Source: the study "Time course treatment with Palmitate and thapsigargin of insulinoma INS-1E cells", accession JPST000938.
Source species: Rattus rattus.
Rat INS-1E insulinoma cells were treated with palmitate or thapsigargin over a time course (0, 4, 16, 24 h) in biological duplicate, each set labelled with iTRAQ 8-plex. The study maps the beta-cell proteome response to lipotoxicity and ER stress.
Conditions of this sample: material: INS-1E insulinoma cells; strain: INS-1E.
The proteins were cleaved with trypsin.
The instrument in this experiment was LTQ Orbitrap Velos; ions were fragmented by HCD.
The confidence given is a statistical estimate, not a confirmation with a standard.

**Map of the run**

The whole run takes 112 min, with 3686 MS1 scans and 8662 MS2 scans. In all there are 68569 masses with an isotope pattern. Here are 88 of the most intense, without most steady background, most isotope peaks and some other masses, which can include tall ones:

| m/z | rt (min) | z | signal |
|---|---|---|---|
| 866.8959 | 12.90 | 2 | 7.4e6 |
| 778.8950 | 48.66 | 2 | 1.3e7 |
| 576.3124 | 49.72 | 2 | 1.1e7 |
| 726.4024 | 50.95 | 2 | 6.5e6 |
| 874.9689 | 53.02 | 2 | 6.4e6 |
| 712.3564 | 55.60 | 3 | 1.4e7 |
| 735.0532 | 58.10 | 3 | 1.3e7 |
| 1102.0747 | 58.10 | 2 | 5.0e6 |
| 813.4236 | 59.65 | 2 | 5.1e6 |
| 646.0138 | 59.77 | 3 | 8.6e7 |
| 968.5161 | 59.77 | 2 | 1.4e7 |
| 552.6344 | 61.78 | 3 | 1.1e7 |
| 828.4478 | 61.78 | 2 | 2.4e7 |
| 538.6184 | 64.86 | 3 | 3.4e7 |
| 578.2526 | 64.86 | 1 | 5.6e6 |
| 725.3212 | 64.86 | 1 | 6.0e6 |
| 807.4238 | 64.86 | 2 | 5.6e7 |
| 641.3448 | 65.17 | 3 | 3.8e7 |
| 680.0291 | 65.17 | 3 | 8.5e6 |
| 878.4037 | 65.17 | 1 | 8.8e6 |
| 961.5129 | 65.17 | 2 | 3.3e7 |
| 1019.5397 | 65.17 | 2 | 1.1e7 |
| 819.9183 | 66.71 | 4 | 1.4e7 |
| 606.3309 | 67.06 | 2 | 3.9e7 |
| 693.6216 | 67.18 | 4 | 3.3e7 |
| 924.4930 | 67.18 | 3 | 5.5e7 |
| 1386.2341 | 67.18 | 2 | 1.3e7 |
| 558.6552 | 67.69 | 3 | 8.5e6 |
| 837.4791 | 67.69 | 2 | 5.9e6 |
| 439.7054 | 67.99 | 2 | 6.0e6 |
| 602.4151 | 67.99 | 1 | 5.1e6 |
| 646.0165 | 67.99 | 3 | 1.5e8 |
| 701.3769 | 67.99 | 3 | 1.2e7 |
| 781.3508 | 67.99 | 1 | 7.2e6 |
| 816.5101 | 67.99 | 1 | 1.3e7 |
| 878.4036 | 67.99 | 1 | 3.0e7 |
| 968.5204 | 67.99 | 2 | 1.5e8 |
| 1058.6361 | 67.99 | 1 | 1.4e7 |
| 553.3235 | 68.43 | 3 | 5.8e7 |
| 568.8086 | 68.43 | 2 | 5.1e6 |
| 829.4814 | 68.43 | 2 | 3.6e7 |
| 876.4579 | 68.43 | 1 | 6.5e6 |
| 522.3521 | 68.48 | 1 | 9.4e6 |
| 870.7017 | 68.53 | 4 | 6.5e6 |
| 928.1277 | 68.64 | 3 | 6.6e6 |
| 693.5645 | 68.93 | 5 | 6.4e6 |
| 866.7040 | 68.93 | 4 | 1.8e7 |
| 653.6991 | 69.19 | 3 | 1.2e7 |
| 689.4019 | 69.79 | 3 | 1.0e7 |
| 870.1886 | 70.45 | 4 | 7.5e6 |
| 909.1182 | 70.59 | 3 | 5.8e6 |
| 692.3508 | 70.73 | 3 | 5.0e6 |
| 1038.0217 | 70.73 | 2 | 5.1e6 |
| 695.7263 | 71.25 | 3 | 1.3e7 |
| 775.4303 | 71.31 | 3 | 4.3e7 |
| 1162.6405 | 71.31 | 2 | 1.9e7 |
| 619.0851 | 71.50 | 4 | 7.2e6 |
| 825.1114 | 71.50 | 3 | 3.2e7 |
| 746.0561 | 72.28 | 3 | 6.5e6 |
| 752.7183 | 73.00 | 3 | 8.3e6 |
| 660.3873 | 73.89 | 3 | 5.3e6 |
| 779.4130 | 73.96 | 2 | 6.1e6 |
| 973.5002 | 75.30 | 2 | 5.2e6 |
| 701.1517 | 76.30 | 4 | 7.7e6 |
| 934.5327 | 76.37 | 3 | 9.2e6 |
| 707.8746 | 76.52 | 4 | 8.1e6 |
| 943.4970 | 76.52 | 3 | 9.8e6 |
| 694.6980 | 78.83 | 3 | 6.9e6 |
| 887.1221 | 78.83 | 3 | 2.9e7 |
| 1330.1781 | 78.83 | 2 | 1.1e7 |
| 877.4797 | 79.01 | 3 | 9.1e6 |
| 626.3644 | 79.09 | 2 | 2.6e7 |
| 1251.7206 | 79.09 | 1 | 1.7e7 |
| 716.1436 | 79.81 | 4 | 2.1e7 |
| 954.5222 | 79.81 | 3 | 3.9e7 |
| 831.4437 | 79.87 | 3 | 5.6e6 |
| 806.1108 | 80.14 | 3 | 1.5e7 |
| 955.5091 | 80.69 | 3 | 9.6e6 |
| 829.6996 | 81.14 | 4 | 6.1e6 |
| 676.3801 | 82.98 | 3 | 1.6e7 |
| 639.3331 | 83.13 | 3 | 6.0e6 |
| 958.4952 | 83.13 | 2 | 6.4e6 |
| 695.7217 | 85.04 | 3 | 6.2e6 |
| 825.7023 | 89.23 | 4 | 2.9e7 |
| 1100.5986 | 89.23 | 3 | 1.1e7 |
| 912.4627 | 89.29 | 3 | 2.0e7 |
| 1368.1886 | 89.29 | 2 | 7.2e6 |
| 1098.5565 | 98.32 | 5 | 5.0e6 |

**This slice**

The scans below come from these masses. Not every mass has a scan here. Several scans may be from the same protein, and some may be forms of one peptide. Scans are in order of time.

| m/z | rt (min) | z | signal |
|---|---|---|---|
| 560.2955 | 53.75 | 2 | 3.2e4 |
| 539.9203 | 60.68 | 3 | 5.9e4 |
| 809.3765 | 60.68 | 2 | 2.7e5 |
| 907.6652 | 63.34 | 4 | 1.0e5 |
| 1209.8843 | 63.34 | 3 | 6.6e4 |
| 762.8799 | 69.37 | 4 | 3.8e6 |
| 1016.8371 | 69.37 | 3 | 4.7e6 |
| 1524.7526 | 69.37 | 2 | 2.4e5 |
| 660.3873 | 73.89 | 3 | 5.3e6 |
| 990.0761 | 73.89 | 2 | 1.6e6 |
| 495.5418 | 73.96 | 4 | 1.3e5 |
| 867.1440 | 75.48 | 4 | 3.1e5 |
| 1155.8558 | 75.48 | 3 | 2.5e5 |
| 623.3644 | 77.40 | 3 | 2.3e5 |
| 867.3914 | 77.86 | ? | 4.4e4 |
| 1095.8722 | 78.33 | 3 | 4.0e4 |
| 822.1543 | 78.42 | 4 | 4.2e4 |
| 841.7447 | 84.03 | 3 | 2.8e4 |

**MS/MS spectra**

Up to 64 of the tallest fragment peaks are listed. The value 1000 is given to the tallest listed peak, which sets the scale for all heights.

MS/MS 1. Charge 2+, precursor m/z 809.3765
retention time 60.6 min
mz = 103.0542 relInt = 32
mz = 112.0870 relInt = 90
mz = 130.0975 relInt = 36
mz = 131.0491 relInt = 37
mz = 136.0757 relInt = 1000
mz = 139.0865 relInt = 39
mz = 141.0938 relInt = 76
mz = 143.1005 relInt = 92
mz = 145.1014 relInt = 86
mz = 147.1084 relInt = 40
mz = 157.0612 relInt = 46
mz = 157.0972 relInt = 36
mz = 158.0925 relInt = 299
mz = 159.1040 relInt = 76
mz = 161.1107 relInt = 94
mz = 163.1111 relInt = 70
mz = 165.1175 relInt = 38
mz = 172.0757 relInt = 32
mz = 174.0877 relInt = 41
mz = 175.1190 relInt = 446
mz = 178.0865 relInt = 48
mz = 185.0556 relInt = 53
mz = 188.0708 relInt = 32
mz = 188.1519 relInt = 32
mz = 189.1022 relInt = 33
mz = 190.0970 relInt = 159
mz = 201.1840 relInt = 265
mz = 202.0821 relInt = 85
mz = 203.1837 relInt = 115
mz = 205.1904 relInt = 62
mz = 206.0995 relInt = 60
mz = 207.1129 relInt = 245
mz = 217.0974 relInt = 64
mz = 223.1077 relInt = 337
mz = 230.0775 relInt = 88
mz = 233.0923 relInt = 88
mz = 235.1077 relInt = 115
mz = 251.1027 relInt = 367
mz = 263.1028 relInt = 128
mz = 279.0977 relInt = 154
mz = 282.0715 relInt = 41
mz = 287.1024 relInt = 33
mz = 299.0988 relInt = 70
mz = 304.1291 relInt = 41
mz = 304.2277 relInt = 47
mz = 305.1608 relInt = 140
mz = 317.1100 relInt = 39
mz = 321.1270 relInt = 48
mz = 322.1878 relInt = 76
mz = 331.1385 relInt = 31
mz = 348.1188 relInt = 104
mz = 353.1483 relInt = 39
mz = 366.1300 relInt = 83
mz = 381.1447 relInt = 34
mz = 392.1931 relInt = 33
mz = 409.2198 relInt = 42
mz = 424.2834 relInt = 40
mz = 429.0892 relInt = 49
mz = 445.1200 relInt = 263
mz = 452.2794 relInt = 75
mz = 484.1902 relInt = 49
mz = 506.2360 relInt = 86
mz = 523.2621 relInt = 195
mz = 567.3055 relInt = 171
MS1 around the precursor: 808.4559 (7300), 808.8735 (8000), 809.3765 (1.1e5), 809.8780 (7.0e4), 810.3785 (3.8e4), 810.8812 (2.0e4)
Assignment: [iTRAQ8plex]-FDYSYDNSFR [99%]
Protein: Teneurin transmembrane protein 3 (Tenm3, A0ABK0M886, Rattus norvegicus)
Explained peaks:
136.08  imm. Y
175.12  y1
158.09  y1-NH3
523.26  y4
567.31  b2
305.16  y2-NH3
348.12  DYS-H2O internal
112.09  imm. R-NH3
506.24  y4-NH3
366.13  DYS internal
322.19  y2
452.28  b1
299.10  DNS-H2O internal
409.22  y3
424.28  a1
317.11  DNS internal
392.19  y3-NH3

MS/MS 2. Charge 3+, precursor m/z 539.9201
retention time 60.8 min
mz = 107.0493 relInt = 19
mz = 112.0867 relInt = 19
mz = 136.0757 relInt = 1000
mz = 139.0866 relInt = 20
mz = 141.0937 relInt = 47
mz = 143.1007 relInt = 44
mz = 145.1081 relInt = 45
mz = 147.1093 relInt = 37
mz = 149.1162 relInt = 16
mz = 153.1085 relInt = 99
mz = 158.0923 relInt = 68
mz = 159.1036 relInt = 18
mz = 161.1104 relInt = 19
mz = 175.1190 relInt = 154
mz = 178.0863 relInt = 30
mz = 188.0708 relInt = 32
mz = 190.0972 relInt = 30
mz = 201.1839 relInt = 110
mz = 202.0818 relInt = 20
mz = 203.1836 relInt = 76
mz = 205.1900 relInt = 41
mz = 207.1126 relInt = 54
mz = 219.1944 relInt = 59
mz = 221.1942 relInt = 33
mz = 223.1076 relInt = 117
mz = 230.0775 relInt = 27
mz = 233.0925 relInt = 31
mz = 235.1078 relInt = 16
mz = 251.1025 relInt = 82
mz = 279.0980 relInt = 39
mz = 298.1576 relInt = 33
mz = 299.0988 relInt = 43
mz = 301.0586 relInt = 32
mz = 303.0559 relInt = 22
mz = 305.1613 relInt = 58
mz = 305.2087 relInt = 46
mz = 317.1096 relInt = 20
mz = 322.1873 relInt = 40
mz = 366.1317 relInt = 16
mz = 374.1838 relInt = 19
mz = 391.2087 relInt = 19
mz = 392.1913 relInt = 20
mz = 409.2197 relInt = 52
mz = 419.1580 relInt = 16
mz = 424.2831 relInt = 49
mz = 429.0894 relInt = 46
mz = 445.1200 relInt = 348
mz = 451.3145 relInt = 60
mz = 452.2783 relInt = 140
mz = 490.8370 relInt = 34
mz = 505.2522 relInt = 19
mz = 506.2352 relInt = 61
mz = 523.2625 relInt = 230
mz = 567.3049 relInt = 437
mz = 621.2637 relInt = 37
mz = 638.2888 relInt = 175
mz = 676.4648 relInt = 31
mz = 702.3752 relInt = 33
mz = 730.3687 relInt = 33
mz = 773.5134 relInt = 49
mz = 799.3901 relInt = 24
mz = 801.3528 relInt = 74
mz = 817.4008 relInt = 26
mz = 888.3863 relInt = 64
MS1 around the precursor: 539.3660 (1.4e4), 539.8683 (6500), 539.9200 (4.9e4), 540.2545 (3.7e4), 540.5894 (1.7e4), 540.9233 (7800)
Same neutral mass as scan 1, in a different charge state and at about the same time. The peaks in common include that scan's b1, b2, y1, y2, y3 and y4.
Assignment: [iTRAQ8plex]-FDYSYDNSFR [99%]
Protein: Teneurin transmembrane protein 3 (Tenm3, A0ABK0M886, Rattus norvegicus)
Explained peaks:
136.08  imm. Y
567.30  b2
523.26  y4
638.29  y5
175.12  y1
452.28  b1
223.11  YS-CO internal
251.10  YS internal
801.35  y6
158.09  y1-NH3
888.39  y7
506.24  y4-NH3
305.16  y2-NH3
207.11  SF-CO internal
409.22  y3
424.28  a1
305.21  tag ion
299.10  DNS-H2O internal
322.19  y2
279.10  DY internal
621.26  y5-NH3
702.38  a3
730.37  b3
233.09  YS-H2O internal
230.08  DN internal
817.40  b4
799.39  b4-H2O
392.19  y3-NH3
317.11  DNS internal
202.08  NS internal
505.25  y4-H2O
112.09  imm. R-NH3
391.21  y3-H2O
366.13  DYS internal
235.11  SF internal

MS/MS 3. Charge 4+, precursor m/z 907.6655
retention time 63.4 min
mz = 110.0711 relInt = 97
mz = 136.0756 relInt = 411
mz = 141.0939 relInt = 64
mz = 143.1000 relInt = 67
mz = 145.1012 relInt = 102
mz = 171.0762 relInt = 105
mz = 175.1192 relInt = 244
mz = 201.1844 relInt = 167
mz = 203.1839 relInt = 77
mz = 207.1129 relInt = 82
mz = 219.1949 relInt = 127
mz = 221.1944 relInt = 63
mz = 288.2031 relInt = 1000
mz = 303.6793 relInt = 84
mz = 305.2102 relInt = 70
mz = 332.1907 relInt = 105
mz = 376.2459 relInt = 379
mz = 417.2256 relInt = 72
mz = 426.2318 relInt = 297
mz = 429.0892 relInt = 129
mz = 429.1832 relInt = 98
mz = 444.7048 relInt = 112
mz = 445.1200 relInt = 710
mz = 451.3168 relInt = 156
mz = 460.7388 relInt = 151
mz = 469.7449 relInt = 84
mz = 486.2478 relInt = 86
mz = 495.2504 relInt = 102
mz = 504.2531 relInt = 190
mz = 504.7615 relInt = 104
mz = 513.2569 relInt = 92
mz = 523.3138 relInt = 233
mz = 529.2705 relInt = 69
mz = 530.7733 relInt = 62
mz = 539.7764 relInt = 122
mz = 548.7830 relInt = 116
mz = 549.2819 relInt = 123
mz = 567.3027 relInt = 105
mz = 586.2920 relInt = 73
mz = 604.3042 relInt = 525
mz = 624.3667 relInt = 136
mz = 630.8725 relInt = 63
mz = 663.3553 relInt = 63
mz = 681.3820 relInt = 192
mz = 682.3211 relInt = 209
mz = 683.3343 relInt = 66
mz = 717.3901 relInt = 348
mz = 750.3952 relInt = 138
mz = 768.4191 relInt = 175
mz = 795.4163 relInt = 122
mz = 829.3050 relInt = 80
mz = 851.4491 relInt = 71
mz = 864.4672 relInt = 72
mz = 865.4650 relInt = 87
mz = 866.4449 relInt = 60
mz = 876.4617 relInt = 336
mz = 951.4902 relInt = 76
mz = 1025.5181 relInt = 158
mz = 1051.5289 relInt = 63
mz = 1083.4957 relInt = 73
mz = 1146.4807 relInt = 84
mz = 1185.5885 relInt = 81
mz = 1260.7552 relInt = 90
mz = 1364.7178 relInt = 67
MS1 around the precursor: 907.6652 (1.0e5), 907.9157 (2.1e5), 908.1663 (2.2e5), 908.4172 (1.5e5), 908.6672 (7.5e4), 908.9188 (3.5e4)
Assignment: [iTRAQ8plex]-AFTGSTSSAAYNPDYHSDNPSSDSFLGSGDIR [90%]
Protein: SUMO specific peptidase 1 (Senp1, A0A0G2K1R8, Rattus norvegicus)
Explained peaks:
288.20  y2
604.30  y6
136.08  imm. Y
376.25  b1
717.39  y7
175.12  y1
523.31  b2
681.38  b4
768.42  b5
1025.52  b8-H2O
624.37  b3
110.07  imm. H
951.49  y9
586.29  y6-H2O
851.45  b6-H2O
305.21  tag ion
529.27  y5-H2O

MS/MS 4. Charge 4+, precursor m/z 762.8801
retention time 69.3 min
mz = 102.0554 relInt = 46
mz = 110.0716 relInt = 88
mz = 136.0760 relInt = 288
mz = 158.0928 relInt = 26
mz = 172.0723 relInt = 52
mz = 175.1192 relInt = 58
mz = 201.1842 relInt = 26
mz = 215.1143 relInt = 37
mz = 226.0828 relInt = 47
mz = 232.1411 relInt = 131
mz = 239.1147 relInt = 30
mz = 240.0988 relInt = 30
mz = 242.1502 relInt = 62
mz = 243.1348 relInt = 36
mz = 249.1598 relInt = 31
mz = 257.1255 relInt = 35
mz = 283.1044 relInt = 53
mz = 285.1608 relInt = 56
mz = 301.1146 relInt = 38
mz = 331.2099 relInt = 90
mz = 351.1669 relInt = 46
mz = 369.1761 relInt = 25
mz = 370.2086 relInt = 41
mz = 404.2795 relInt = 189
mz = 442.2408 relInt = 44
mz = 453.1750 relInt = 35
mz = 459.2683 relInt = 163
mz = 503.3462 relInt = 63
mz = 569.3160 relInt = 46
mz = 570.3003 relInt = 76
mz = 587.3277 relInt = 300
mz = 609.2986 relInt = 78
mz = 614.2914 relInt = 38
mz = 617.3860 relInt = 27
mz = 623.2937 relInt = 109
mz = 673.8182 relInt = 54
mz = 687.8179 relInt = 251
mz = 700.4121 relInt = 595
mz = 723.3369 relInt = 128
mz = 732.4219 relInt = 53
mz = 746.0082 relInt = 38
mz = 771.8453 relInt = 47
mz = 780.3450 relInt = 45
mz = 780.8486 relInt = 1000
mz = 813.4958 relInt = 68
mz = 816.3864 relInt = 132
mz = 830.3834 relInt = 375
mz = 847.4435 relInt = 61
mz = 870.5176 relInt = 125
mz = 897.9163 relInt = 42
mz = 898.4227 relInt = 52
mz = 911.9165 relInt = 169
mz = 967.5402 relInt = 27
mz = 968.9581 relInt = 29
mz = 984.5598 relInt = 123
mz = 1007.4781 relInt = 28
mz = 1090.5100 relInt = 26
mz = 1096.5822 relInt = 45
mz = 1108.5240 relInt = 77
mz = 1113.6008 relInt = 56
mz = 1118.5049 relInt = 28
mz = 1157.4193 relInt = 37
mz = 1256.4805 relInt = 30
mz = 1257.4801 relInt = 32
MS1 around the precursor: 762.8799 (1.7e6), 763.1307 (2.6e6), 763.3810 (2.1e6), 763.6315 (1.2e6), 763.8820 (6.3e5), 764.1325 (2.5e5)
Assignment: [iTRAQ8plex]-VVNDDC[Carbamidomethyl]THEADVYIENGIIQQVGR [99%]
Protein: Dihydropyrimidinase-related protein 5 (Dpysl5, Q9JHU0, Rattus norvegicus)
Explained peaks:
780.85  b11++
700.41  y6
830.38  b12++
587.33  y5
136.08  imm. Y
687.82  b9++
404.28  b1
911.92  b13++
459.27  y4
232.14  y2
723.34  b10++
870.52  y8
984.56  y9
623.29  b8++
331.21  y3
110.07  imm. H
1108.52  b7
570.30  y5-NH3
813.50  y7
503.35  b2
242.15  IQ internal
847.44  b5
175.12  y1
285.16  NGI internal
1113.60  y10
283.10  ENG-H2O internal
732.42  b4
172.07  NG internal
771.85  b11-H2O++
102.06  imm. E
1096.58  y10-NH3
442.24  y4-NH3
370.21  IQQ internal
614.29  b8-H2O++
301.11  ENG internal
215.11  y2-NH3
243.13  IE internal
453.18  HEAD internal
257.13  QQ internal
239.11  TH internal
1118.50  b17++
1007.48  b6
967.54  y9-NH3
158.09  y1-NH3
1090.51  b7-H2O

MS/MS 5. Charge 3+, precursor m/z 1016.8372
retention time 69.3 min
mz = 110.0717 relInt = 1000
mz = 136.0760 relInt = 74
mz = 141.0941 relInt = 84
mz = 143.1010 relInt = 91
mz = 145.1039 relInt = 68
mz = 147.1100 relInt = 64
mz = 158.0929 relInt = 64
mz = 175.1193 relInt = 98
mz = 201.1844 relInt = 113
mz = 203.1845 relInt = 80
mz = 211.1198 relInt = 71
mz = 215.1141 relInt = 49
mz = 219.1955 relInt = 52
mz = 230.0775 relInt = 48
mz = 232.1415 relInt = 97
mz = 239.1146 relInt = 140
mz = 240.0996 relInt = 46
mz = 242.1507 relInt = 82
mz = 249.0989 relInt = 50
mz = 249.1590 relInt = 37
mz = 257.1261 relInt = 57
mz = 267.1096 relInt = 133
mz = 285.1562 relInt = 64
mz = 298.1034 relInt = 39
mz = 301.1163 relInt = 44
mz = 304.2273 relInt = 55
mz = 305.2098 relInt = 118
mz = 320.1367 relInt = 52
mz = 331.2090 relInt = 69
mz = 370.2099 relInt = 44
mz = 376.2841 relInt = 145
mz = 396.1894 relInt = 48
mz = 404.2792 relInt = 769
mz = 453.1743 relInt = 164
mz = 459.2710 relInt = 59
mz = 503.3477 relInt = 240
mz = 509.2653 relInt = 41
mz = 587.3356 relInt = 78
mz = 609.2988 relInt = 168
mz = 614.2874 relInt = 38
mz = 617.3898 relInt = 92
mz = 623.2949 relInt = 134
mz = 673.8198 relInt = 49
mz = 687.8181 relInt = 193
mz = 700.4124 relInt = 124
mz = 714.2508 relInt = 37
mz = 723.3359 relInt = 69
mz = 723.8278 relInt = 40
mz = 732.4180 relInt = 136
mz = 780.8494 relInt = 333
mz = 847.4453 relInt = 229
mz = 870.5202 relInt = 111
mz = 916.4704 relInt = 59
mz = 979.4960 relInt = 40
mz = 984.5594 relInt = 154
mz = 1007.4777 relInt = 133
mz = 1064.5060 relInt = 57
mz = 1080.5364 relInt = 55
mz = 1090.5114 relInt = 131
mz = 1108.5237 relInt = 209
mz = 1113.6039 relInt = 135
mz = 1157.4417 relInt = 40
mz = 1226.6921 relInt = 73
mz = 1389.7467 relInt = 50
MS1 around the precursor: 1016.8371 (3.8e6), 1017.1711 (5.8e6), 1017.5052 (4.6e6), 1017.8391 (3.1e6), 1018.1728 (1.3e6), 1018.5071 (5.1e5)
The same neutral mass as scan 4, at another charge and at about the same time. Shared peaks include that scan's y1, y2, y3, y4, y6, y8, y9 and y10.
Assignment: [iTRAQ8plex]-VVNDDC[Carbamidomethyl]THEADVYIENGIIQQVGR [99%]
Protein: Dihydropyrimidinase-related protein 5 (Dpysl5, Q9JHU0, Rattus norvegicus)
Explained peaks:
110.07  imm. H
404.28  b1
780.85  b11++
503.35  b2
847.45  b5
1108.52  b7
687.82  b9++
453.17  HEAD internal
984.56  y9
376.28  a1
239.11  TH internal
732.42  b4
1113.60  y10
623.29  b8++
267.11  HE internal
1007.48  b6
1090.51  b7-H2O
700.41  y6
305.21  tag ion
870.52  y8
175.12  y1
232.14  y2
617.39  b3
242.15  IQ internal
136.08  imm. Y
1226.69  y11
211.12  TH-CO internal
723.34  b10++
331.21  y3
158.09  y1-NH3
285.16  NGI internal
459.27  y4
257.13  QQ internal
1080.54  a7
1389.75  y12
249.10  HE-H2O internal
215.11  y2-NH3
230.08  ND internal
370.21  IQQ internal
301.12  ENG internal
723.83  b10++ iso1
979.50  a6
614.29  b8-H2O++

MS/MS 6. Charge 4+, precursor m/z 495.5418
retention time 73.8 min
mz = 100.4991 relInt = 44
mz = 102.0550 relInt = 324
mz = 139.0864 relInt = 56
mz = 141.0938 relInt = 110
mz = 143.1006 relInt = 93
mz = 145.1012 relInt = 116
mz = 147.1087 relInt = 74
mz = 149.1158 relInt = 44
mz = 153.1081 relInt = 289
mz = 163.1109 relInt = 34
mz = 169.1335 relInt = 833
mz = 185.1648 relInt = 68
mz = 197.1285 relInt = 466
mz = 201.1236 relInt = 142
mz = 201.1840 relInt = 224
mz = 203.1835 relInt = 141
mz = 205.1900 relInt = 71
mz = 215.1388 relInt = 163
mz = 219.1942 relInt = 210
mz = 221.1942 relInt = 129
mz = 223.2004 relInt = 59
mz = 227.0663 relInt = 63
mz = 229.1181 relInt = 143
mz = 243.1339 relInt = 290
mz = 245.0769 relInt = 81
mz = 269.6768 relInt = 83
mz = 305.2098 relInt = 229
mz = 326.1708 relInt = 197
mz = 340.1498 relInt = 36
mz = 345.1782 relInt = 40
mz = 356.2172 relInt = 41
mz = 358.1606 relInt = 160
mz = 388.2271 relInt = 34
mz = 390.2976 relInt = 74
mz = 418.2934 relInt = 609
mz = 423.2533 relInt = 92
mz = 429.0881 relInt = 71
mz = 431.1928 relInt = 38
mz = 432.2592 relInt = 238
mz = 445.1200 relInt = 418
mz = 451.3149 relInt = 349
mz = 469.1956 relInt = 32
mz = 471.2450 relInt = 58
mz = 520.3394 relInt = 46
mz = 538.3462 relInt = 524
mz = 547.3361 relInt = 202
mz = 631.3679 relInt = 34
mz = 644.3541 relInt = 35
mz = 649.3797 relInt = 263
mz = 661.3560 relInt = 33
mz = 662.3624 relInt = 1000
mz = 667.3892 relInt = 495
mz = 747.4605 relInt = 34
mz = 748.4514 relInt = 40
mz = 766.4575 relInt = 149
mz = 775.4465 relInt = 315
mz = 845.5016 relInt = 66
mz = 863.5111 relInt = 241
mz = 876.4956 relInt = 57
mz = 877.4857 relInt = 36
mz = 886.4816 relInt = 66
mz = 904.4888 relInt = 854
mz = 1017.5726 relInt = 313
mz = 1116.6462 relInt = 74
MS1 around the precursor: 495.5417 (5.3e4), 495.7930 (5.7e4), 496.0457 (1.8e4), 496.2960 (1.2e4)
Assignment: [iTRAQ8plex]-IEDLELVPVESK[iTRAQ8plex] [99%]
Protein: Villin-1 (Vil1, A6JVU7, Rattus norvegicus)
Explained peaks:
662.36  b3
904.49  b5
169.13  VP-CO internal
418.29  b1
538.35  y2
667.39  y3
197.13  VP internal
451.31  y1
102.06  imm. E
775.45  b4
1017.57  b6
243.13  LE internal
649.38  y3-H2O
863.51  y5
432.26  y5++
305.21  tag ion
547.34  b2
326.17  PVE internal
215.14  LE-CO internal
358.16  EDL internal
766.46  y4
229.12  DL internal
201.12  DL-CO internal
423.25  y5-H2O++
269.68  y2++
245.08  ED internal
390.30  a1
1116.65  b7
845.50  y5-H2O
886.48  b5-H2O
227.07  ED-H2O internal
471.25  DLEL internal
876.50  a5
520.34  y2-H2O
356.22  LEL internal
748.45  y4-H2O
340.15  EDL-H2O internal
877.49  a5 iso1
644.35  b3-H2O
747.46  a4

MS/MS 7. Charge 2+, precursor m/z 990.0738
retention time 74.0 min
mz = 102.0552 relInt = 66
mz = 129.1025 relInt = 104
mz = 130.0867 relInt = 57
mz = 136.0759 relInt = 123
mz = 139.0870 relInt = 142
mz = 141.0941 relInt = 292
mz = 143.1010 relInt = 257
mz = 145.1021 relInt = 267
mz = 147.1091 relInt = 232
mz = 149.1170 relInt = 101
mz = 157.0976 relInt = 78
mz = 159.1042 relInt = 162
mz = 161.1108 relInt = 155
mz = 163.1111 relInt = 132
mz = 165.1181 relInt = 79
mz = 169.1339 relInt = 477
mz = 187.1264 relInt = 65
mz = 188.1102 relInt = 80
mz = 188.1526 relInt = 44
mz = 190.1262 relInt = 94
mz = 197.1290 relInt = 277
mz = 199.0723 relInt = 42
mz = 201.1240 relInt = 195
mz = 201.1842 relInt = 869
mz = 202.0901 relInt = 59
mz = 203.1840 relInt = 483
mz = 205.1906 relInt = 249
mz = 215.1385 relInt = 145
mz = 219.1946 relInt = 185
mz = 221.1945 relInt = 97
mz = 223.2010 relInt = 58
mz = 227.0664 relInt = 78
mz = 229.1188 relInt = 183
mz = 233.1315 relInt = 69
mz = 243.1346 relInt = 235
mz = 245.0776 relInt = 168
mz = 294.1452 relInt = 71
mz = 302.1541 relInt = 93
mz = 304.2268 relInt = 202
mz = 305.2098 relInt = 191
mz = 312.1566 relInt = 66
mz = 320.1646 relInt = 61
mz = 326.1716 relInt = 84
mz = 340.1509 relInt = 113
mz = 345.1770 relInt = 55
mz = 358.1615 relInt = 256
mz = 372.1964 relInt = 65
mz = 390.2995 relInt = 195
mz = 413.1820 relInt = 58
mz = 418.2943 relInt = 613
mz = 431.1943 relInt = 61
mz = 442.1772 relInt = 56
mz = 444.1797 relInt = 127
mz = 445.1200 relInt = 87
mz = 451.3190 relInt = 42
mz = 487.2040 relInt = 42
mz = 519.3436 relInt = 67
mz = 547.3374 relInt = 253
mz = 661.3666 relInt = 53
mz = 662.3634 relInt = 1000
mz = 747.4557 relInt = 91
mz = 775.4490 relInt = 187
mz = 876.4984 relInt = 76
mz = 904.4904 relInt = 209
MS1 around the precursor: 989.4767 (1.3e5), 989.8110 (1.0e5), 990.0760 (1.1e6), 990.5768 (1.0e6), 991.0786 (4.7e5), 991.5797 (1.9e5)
The same neutral mass as scan 6, at another charge and at about the same time. Recurring here: scan 6's b1, b2, b3, b4, b5 and y1.
Assignment: [iTRAQ8plex]-IEDLELVPVESK[iTRAQ8plex] [99%]
Protein: Villin-1 (Vil1, A6JVU7, Rattus norvegicus)
Explained peaks:
662.36  b3
418.29  b1
358.16  EDL internal
547.34  b2
904.49  b5
390.30  a1
305.21  tag ion
775.45  b4
340.15  EDL-H2O internal
747.46  a4
326.17  PVE internal
876.50  a5
519.34  a2
102.06  imm. E
451.32  y1
487.20  EDLE internal

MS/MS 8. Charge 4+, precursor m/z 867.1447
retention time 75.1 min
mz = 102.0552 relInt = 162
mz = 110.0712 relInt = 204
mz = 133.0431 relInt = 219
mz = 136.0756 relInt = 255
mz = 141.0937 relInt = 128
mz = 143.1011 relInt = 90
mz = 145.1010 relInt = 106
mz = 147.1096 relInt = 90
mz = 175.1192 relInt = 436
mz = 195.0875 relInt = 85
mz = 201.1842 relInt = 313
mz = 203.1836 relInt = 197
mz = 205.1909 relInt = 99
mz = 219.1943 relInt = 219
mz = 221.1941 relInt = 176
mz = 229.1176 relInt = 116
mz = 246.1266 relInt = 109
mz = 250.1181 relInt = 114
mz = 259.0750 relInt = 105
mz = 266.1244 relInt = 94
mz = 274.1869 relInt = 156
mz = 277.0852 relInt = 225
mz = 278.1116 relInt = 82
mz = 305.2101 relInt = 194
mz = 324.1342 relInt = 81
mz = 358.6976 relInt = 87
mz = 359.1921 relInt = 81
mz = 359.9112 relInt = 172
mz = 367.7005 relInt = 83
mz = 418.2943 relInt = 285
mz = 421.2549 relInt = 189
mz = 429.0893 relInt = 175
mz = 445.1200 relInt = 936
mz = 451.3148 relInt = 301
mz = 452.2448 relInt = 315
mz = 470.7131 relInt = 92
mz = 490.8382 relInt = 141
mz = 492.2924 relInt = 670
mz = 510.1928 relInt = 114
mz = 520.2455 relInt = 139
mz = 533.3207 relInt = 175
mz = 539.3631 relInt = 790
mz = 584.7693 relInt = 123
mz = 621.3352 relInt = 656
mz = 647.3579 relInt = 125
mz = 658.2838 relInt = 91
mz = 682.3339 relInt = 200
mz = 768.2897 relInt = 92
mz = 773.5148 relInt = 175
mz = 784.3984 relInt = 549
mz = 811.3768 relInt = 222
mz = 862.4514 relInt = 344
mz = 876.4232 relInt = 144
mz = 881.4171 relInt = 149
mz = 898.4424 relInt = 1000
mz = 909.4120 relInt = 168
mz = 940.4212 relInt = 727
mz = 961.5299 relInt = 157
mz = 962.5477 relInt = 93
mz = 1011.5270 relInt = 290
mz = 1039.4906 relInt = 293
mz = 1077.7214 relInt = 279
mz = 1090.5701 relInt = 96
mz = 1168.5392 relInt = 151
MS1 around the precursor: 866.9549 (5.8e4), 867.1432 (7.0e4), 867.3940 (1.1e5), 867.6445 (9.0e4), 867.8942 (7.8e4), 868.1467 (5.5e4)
Assignment: [iTRAQ8plex]-M[Oxidation]TEEEVEM[Oxidation]LVAGHEDSNGC[Carbamidomethyl]INYEAFVR [99%]
Protein: Myosin light polypeptide 6 (rCG_42490, A6KSE2, Rattus norvegicus)
Explained peaks:
898.44  y7
940.42  b5
492.29  y4
621.34  y5
784.40  y6
175.12  y1
452.24  b1
1039.49  b6
1011.53  y8
136.08  imm. Y
277.09  EM[Oxidation] internal
811.38  b4
133.04  imm. C(cam)
110.07  imm. H
682.33  b3
305.21  tag ion
421.25  y3
102.06  imm. E
274.19  y2
1168.54  b7
881.42  y7-NH3
876.42  b5-CH4SO
520.25  INYE internal
229.12  EV internal
250.12  NY-CO internal
259.08  EM[Oxidation]-H2O internal
266.12  AGH internal
195.09  GH internal
278.11  NY internal
324.13  GHE internal

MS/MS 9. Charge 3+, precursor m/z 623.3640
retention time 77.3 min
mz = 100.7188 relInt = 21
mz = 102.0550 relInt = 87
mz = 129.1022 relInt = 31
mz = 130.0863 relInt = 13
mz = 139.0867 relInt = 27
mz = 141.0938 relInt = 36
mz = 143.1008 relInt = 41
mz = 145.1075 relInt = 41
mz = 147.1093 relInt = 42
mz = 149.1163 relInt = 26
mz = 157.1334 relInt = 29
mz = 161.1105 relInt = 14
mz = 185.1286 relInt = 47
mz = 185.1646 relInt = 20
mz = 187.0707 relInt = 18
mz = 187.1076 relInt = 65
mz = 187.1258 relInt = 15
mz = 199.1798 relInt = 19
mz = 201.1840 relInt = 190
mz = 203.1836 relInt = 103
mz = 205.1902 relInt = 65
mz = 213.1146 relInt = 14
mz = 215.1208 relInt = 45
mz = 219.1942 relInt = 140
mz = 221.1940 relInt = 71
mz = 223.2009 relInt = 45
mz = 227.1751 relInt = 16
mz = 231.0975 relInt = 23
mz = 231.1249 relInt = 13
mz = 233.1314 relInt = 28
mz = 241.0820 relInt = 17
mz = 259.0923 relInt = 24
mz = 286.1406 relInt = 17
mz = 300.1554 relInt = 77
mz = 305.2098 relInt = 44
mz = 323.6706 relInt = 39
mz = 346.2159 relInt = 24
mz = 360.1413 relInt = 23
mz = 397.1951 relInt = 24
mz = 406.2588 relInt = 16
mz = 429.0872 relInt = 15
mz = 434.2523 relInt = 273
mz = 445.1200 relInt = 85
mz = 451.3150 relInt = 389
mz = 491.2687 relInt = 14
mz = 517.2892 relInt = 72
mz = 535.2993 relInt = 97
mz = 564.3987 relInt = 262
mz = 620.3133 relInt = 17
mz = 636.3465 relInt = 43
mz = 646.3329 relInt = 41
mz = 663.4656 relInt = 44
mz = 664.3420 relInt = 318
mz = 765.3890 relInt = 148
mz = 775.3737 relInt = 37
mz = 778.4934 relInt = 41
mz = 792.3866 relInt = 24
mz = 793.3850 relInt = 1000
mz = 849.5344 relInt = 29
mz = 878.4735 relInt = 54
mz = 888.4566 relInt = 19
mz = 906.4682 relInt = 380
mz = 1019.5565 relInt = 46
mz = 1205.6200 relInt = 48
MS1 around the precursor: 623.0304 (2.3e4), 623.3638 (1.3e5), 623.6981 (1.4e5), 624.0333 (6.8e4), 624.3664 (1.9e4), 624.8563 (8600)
Assignment: [iTRAQ8plex]-ETEEILADVLK[iTRAQ8plex] [99%]
Protein: Eukaryotic translation initiation factor 6 (Eif6, Q3KRD8, Rattus norvegicus)
Explained peaks:
793.39  b4
451.32  y1
906.47  b5
664.34  b3
434.25  b1
564.40  y2
765.39  a4
535.30  b2
102.06  imm. E
300.16  LAD internal
517.29  b2-H2O
878.47  a5
1205.62  b8
185.13  LA internal
1019.56  b6
663.47  y3
305.21  tag ion
636.35  a3
646.33  b3-H2O
778.49  y4
775.37  b4-H2O
849.53  y5
157.13  LA-CO internal
259.09  EE internal
360.14  TEE internal
231.10  TE internal
888.46  b5-H2O
199.18  IL-CO internal
187.07  AD internal
241.08  EE-H2O internal
286.14  ADV internal
406.26  a1
227.18  IL internal

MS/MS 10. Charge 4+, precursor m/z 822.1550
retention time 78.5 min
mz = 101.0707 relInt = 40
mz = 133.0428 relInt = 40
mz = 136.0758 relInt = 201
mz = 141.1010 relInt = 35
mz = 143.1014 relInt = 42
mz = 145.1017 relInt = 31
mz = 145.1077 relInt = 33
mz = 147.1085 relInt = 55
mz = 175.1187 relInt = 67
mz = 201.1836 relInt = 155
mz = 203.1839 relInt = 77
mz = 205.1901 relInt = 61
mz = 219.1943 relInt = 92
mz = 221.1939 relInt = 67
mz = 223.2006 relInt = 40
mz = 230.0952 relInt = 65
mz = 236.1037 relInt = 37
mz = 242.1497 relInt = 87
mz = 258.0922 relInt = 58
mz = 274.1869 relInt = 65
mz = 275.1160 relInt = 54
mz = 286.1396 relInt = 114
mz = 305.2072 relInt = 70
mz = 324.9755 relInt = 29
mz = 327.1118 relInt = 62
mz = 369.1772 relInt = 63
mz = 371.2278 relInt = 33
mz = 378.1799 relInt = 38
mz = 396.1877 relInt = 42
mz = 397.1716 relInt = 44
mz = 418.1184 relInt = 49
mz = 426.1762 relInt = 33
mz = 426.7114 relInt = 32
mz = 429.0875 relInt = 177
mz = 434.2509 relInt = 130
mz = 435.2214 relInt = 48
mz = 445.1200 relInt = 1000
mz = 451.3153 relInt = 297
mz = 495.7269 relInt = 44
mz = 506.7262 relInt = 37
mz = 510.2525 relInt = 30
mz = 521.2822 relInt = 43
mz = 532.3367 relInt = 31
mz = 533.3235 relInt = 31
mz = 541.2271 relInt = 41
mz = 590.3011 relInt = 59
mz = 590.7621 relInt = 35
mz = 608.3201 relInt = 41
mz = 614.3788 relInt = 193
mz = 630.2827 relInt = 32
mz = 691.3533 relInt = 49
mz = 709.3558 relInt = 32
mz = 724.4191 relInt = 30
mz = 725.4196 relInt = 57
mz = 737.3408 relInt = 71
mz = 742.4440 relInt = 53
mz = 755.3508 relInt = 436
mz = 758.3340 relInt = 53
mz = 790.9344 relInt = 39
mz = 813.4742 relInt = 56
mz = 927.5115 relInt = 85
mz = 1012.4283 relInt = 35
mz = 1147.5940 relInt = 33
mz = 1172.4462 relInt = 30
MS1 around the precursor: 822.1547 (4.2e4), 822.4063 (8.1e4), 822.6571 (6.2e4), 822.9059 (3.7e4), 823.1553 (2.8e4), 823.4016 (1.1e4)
Assignment: [iTRAQ8plex]-ESSM[Oxidation]PC[Carbamidomethyl]C[Carbamidomethyl]VLQLGDIIDGYNAQYK[iTRAQ8plex] [99%]
Protein: Manganese-dependent ADP-ribose/CDP-alcohol diphosphatase (Adprm, Q5M886, Rattus norvegicus)
Explained peaks:
755.35  b4
451.32  y1
136.08  imm. Y
614.38  y2
434.25  b1
286.14  LGD internal
927.51  y5
737.34  b4-H2O
305.21  tag ion
590.30  b3-H2O
813.47  y4
742.44  y3
758.33  PC[Carbamidomethyl]C[Carbamidomethyl]VLQ internal
418.12  PC[Carbamidomethyl]C[Carbamidomethyl] internal
691.35  b4-CH4SO
521.28  b2
608.32  b3
133.04  imm. C(cam)
101.07  imm. Q
1012.43  b6
1147.59  y7
724.42  y3-H2O
1172.45  b7

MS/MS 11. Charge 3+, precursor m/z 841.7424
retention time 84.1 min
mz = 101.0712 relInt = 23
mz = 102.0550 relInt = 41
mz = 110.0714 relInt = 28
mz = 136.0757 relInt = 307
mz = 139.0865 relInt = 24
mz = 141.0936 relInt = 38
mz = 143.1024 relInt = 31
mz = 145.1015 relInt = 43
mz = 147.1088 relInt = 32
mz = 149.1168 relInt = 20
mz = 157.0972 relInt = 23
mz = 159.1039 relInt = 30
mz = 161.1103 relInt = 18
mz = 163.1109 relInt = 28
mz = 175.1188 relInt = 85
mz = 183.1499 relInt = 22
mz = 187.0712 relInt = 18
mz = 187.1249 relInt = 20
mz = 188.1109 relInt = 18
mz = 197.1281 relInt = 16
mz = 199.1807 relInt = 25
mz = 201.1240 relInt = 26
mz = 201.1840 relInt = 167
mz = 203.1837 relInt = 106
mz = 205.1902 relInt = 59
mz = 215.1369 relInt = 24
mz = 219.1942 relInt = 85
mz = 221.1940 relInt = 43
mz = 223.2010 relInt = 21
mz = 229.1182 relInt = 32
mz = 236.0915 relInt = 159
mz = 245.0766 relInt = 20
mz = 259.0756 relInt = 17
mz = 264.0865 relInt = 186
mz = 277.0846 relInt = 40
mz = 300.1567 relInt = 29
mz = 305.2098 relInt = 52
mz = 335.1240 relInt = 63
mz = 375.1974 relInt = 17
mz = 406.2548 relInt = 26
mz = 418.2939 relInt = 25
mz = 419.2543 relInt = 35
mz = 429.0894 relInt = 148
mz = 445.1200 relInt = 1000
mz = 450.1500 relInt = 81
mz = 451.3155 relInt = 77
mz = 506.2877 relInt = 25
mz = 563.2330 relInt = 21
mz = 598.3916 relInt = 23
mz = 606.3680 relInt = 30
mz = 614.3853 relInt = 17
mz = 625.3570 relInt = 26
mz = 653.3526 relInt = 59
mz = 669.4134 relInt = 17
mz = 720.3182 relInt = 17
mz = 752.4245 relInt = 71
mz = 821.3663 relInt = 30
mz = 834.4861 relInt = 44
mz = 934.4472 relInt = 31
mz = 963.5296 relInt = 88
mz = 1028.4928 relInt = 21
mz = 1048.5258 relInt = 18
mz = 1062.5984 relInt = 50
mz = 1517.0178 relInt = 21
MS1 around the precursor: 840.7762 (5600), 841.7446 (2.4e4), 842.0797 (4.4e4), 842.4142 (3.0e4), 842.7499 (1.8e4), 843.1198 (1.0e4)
Assignment: [iTRAQ8plex]-NSFVM[Oxidation]EYVGEIITSEEAER [99%]
Protein: Histone-lysine N-methyltransferase (Suv39h1, B1H256, Rattus norvegicus)
Explained peaks:
136.08  imm. Y
175.12  y1
752.42  b4
653.35  b3
305.21  tag ion
102.06  imm. E
419.25  b1
934.45  y8
821.37  y7
625.36  a3
506.29  b2
1028.49  b6
375.20  y3
720.32  y6

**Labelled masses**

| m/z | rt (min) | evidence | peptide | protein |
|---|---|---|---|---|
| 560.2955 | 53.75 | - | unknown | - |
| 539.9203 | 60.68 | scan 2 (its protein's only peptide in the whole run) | [iTRAQ8plex]-FDYSYDNSFR | Tenm3 (rests on one peptide) |
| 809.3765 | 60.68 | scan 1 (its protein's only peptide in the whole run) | [iTRAQ8plex]-FDYSYDNSFR | Tenm3 (rests on one peptide) |
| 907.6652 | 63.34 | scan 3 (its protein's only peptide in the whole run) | [iTRAQ8plex]-AFTGSTSSAAYNPDYHSDNPSSDSFLGSGDIR | Senp1 (rests on one peptide) |
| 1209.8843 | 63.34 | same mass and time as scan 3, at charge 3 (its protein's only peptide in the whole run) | [iTRAQ8plex]-AFTGSTSSAAYNPDYHSDNPSSDSFLGSGDIR | Senp1 (rests on one peptide) |
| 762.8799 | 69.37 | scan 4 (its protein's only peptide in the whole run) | [iTRAQ8plex]-VVNDDC[Carbamidomethyl]THEADVYIENGIIQQVGR | Dpysl5 (rests on one peptide) |
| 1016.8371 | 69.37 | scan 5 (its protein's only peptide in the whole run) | [iTRAQ8plex]-VVNDDC[Carbamidomethyl]THEADVYIENGIIQQVGR | Dpysl5 (rests on one peptide) |
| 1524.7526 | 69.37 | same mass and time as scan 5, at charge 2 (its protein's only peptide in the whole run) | [iTRAQ8plex]-VVNDDC[Carbamidomethyl]THEADVYIENGIIQQVGR | Dpysl5 (rests on one peptide) |
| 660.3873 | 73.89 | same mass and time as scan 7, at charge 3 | [iTRAQ8plex]-IEDLELVPVESK[iTRAQ8plex] | Vil1 |
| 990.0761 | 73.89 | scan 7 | [iTRAQ8plex]-IEDLELVPVESK[iTRAQ8plex] | Vil1 |
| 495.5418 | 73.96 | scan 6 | [iTRAQ8plex]-IEDLELVPVESK[iTRAQ8plex] | Vil1 |
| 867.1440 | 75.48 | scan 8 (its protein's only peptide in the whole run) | [iTRAQ8plex]-M[Oxidation]TEEEVEM[Oxidation]LVAGHEDSNGC[Carbamidomethyl]INYEAFVR | Myosin light polypeptide 6 (A6KSE2) (rests on one peptide) |
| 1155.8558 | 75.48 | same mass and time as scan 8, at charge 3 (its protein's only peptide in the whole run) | [iTRAQ8plex]-M[Oxidation]TEEEVEM[Oxidation]LVAGHEDSNGC[Carbamidomethyl]INYEAFVR | Myosin light polypeptide 6 (A6KSE2) (rests on one peptide) |
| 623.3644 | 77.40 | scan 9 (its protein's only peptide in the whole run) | [iTRAQ8plex]-ETEEILADVLK[iTRAQ8plex] | Eif6 (rests on one peptide) |
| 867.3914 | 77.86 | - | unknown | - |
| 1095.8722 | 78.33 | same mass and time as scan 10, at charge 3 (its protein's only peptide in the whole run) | [iTRAQ8plex]-ESSM[Oxidation]PC[Carbamidomethyl]C[Carbamidomethyl]VLQLGDIIDGYNAQYK[iTRAQ8plex] | Adprm (rests on one peptide) |
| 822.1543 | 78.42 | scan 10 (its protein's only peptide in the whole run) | [iTRAQ8plex]-ESSM[Oxidation]PC[Carbamidomethyl]C[Carbamidomethyl]VLQLGDIIDGYNAQYK[iTRAQ8plex] | Adprm (rests on one peptide) |
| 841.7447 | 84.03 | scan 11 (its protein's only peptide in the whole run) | [iTRAQ8plex]-NSFVM[Oxidation]EYVGEIITSEEAER | Suv39h1 (rests on one peptide) |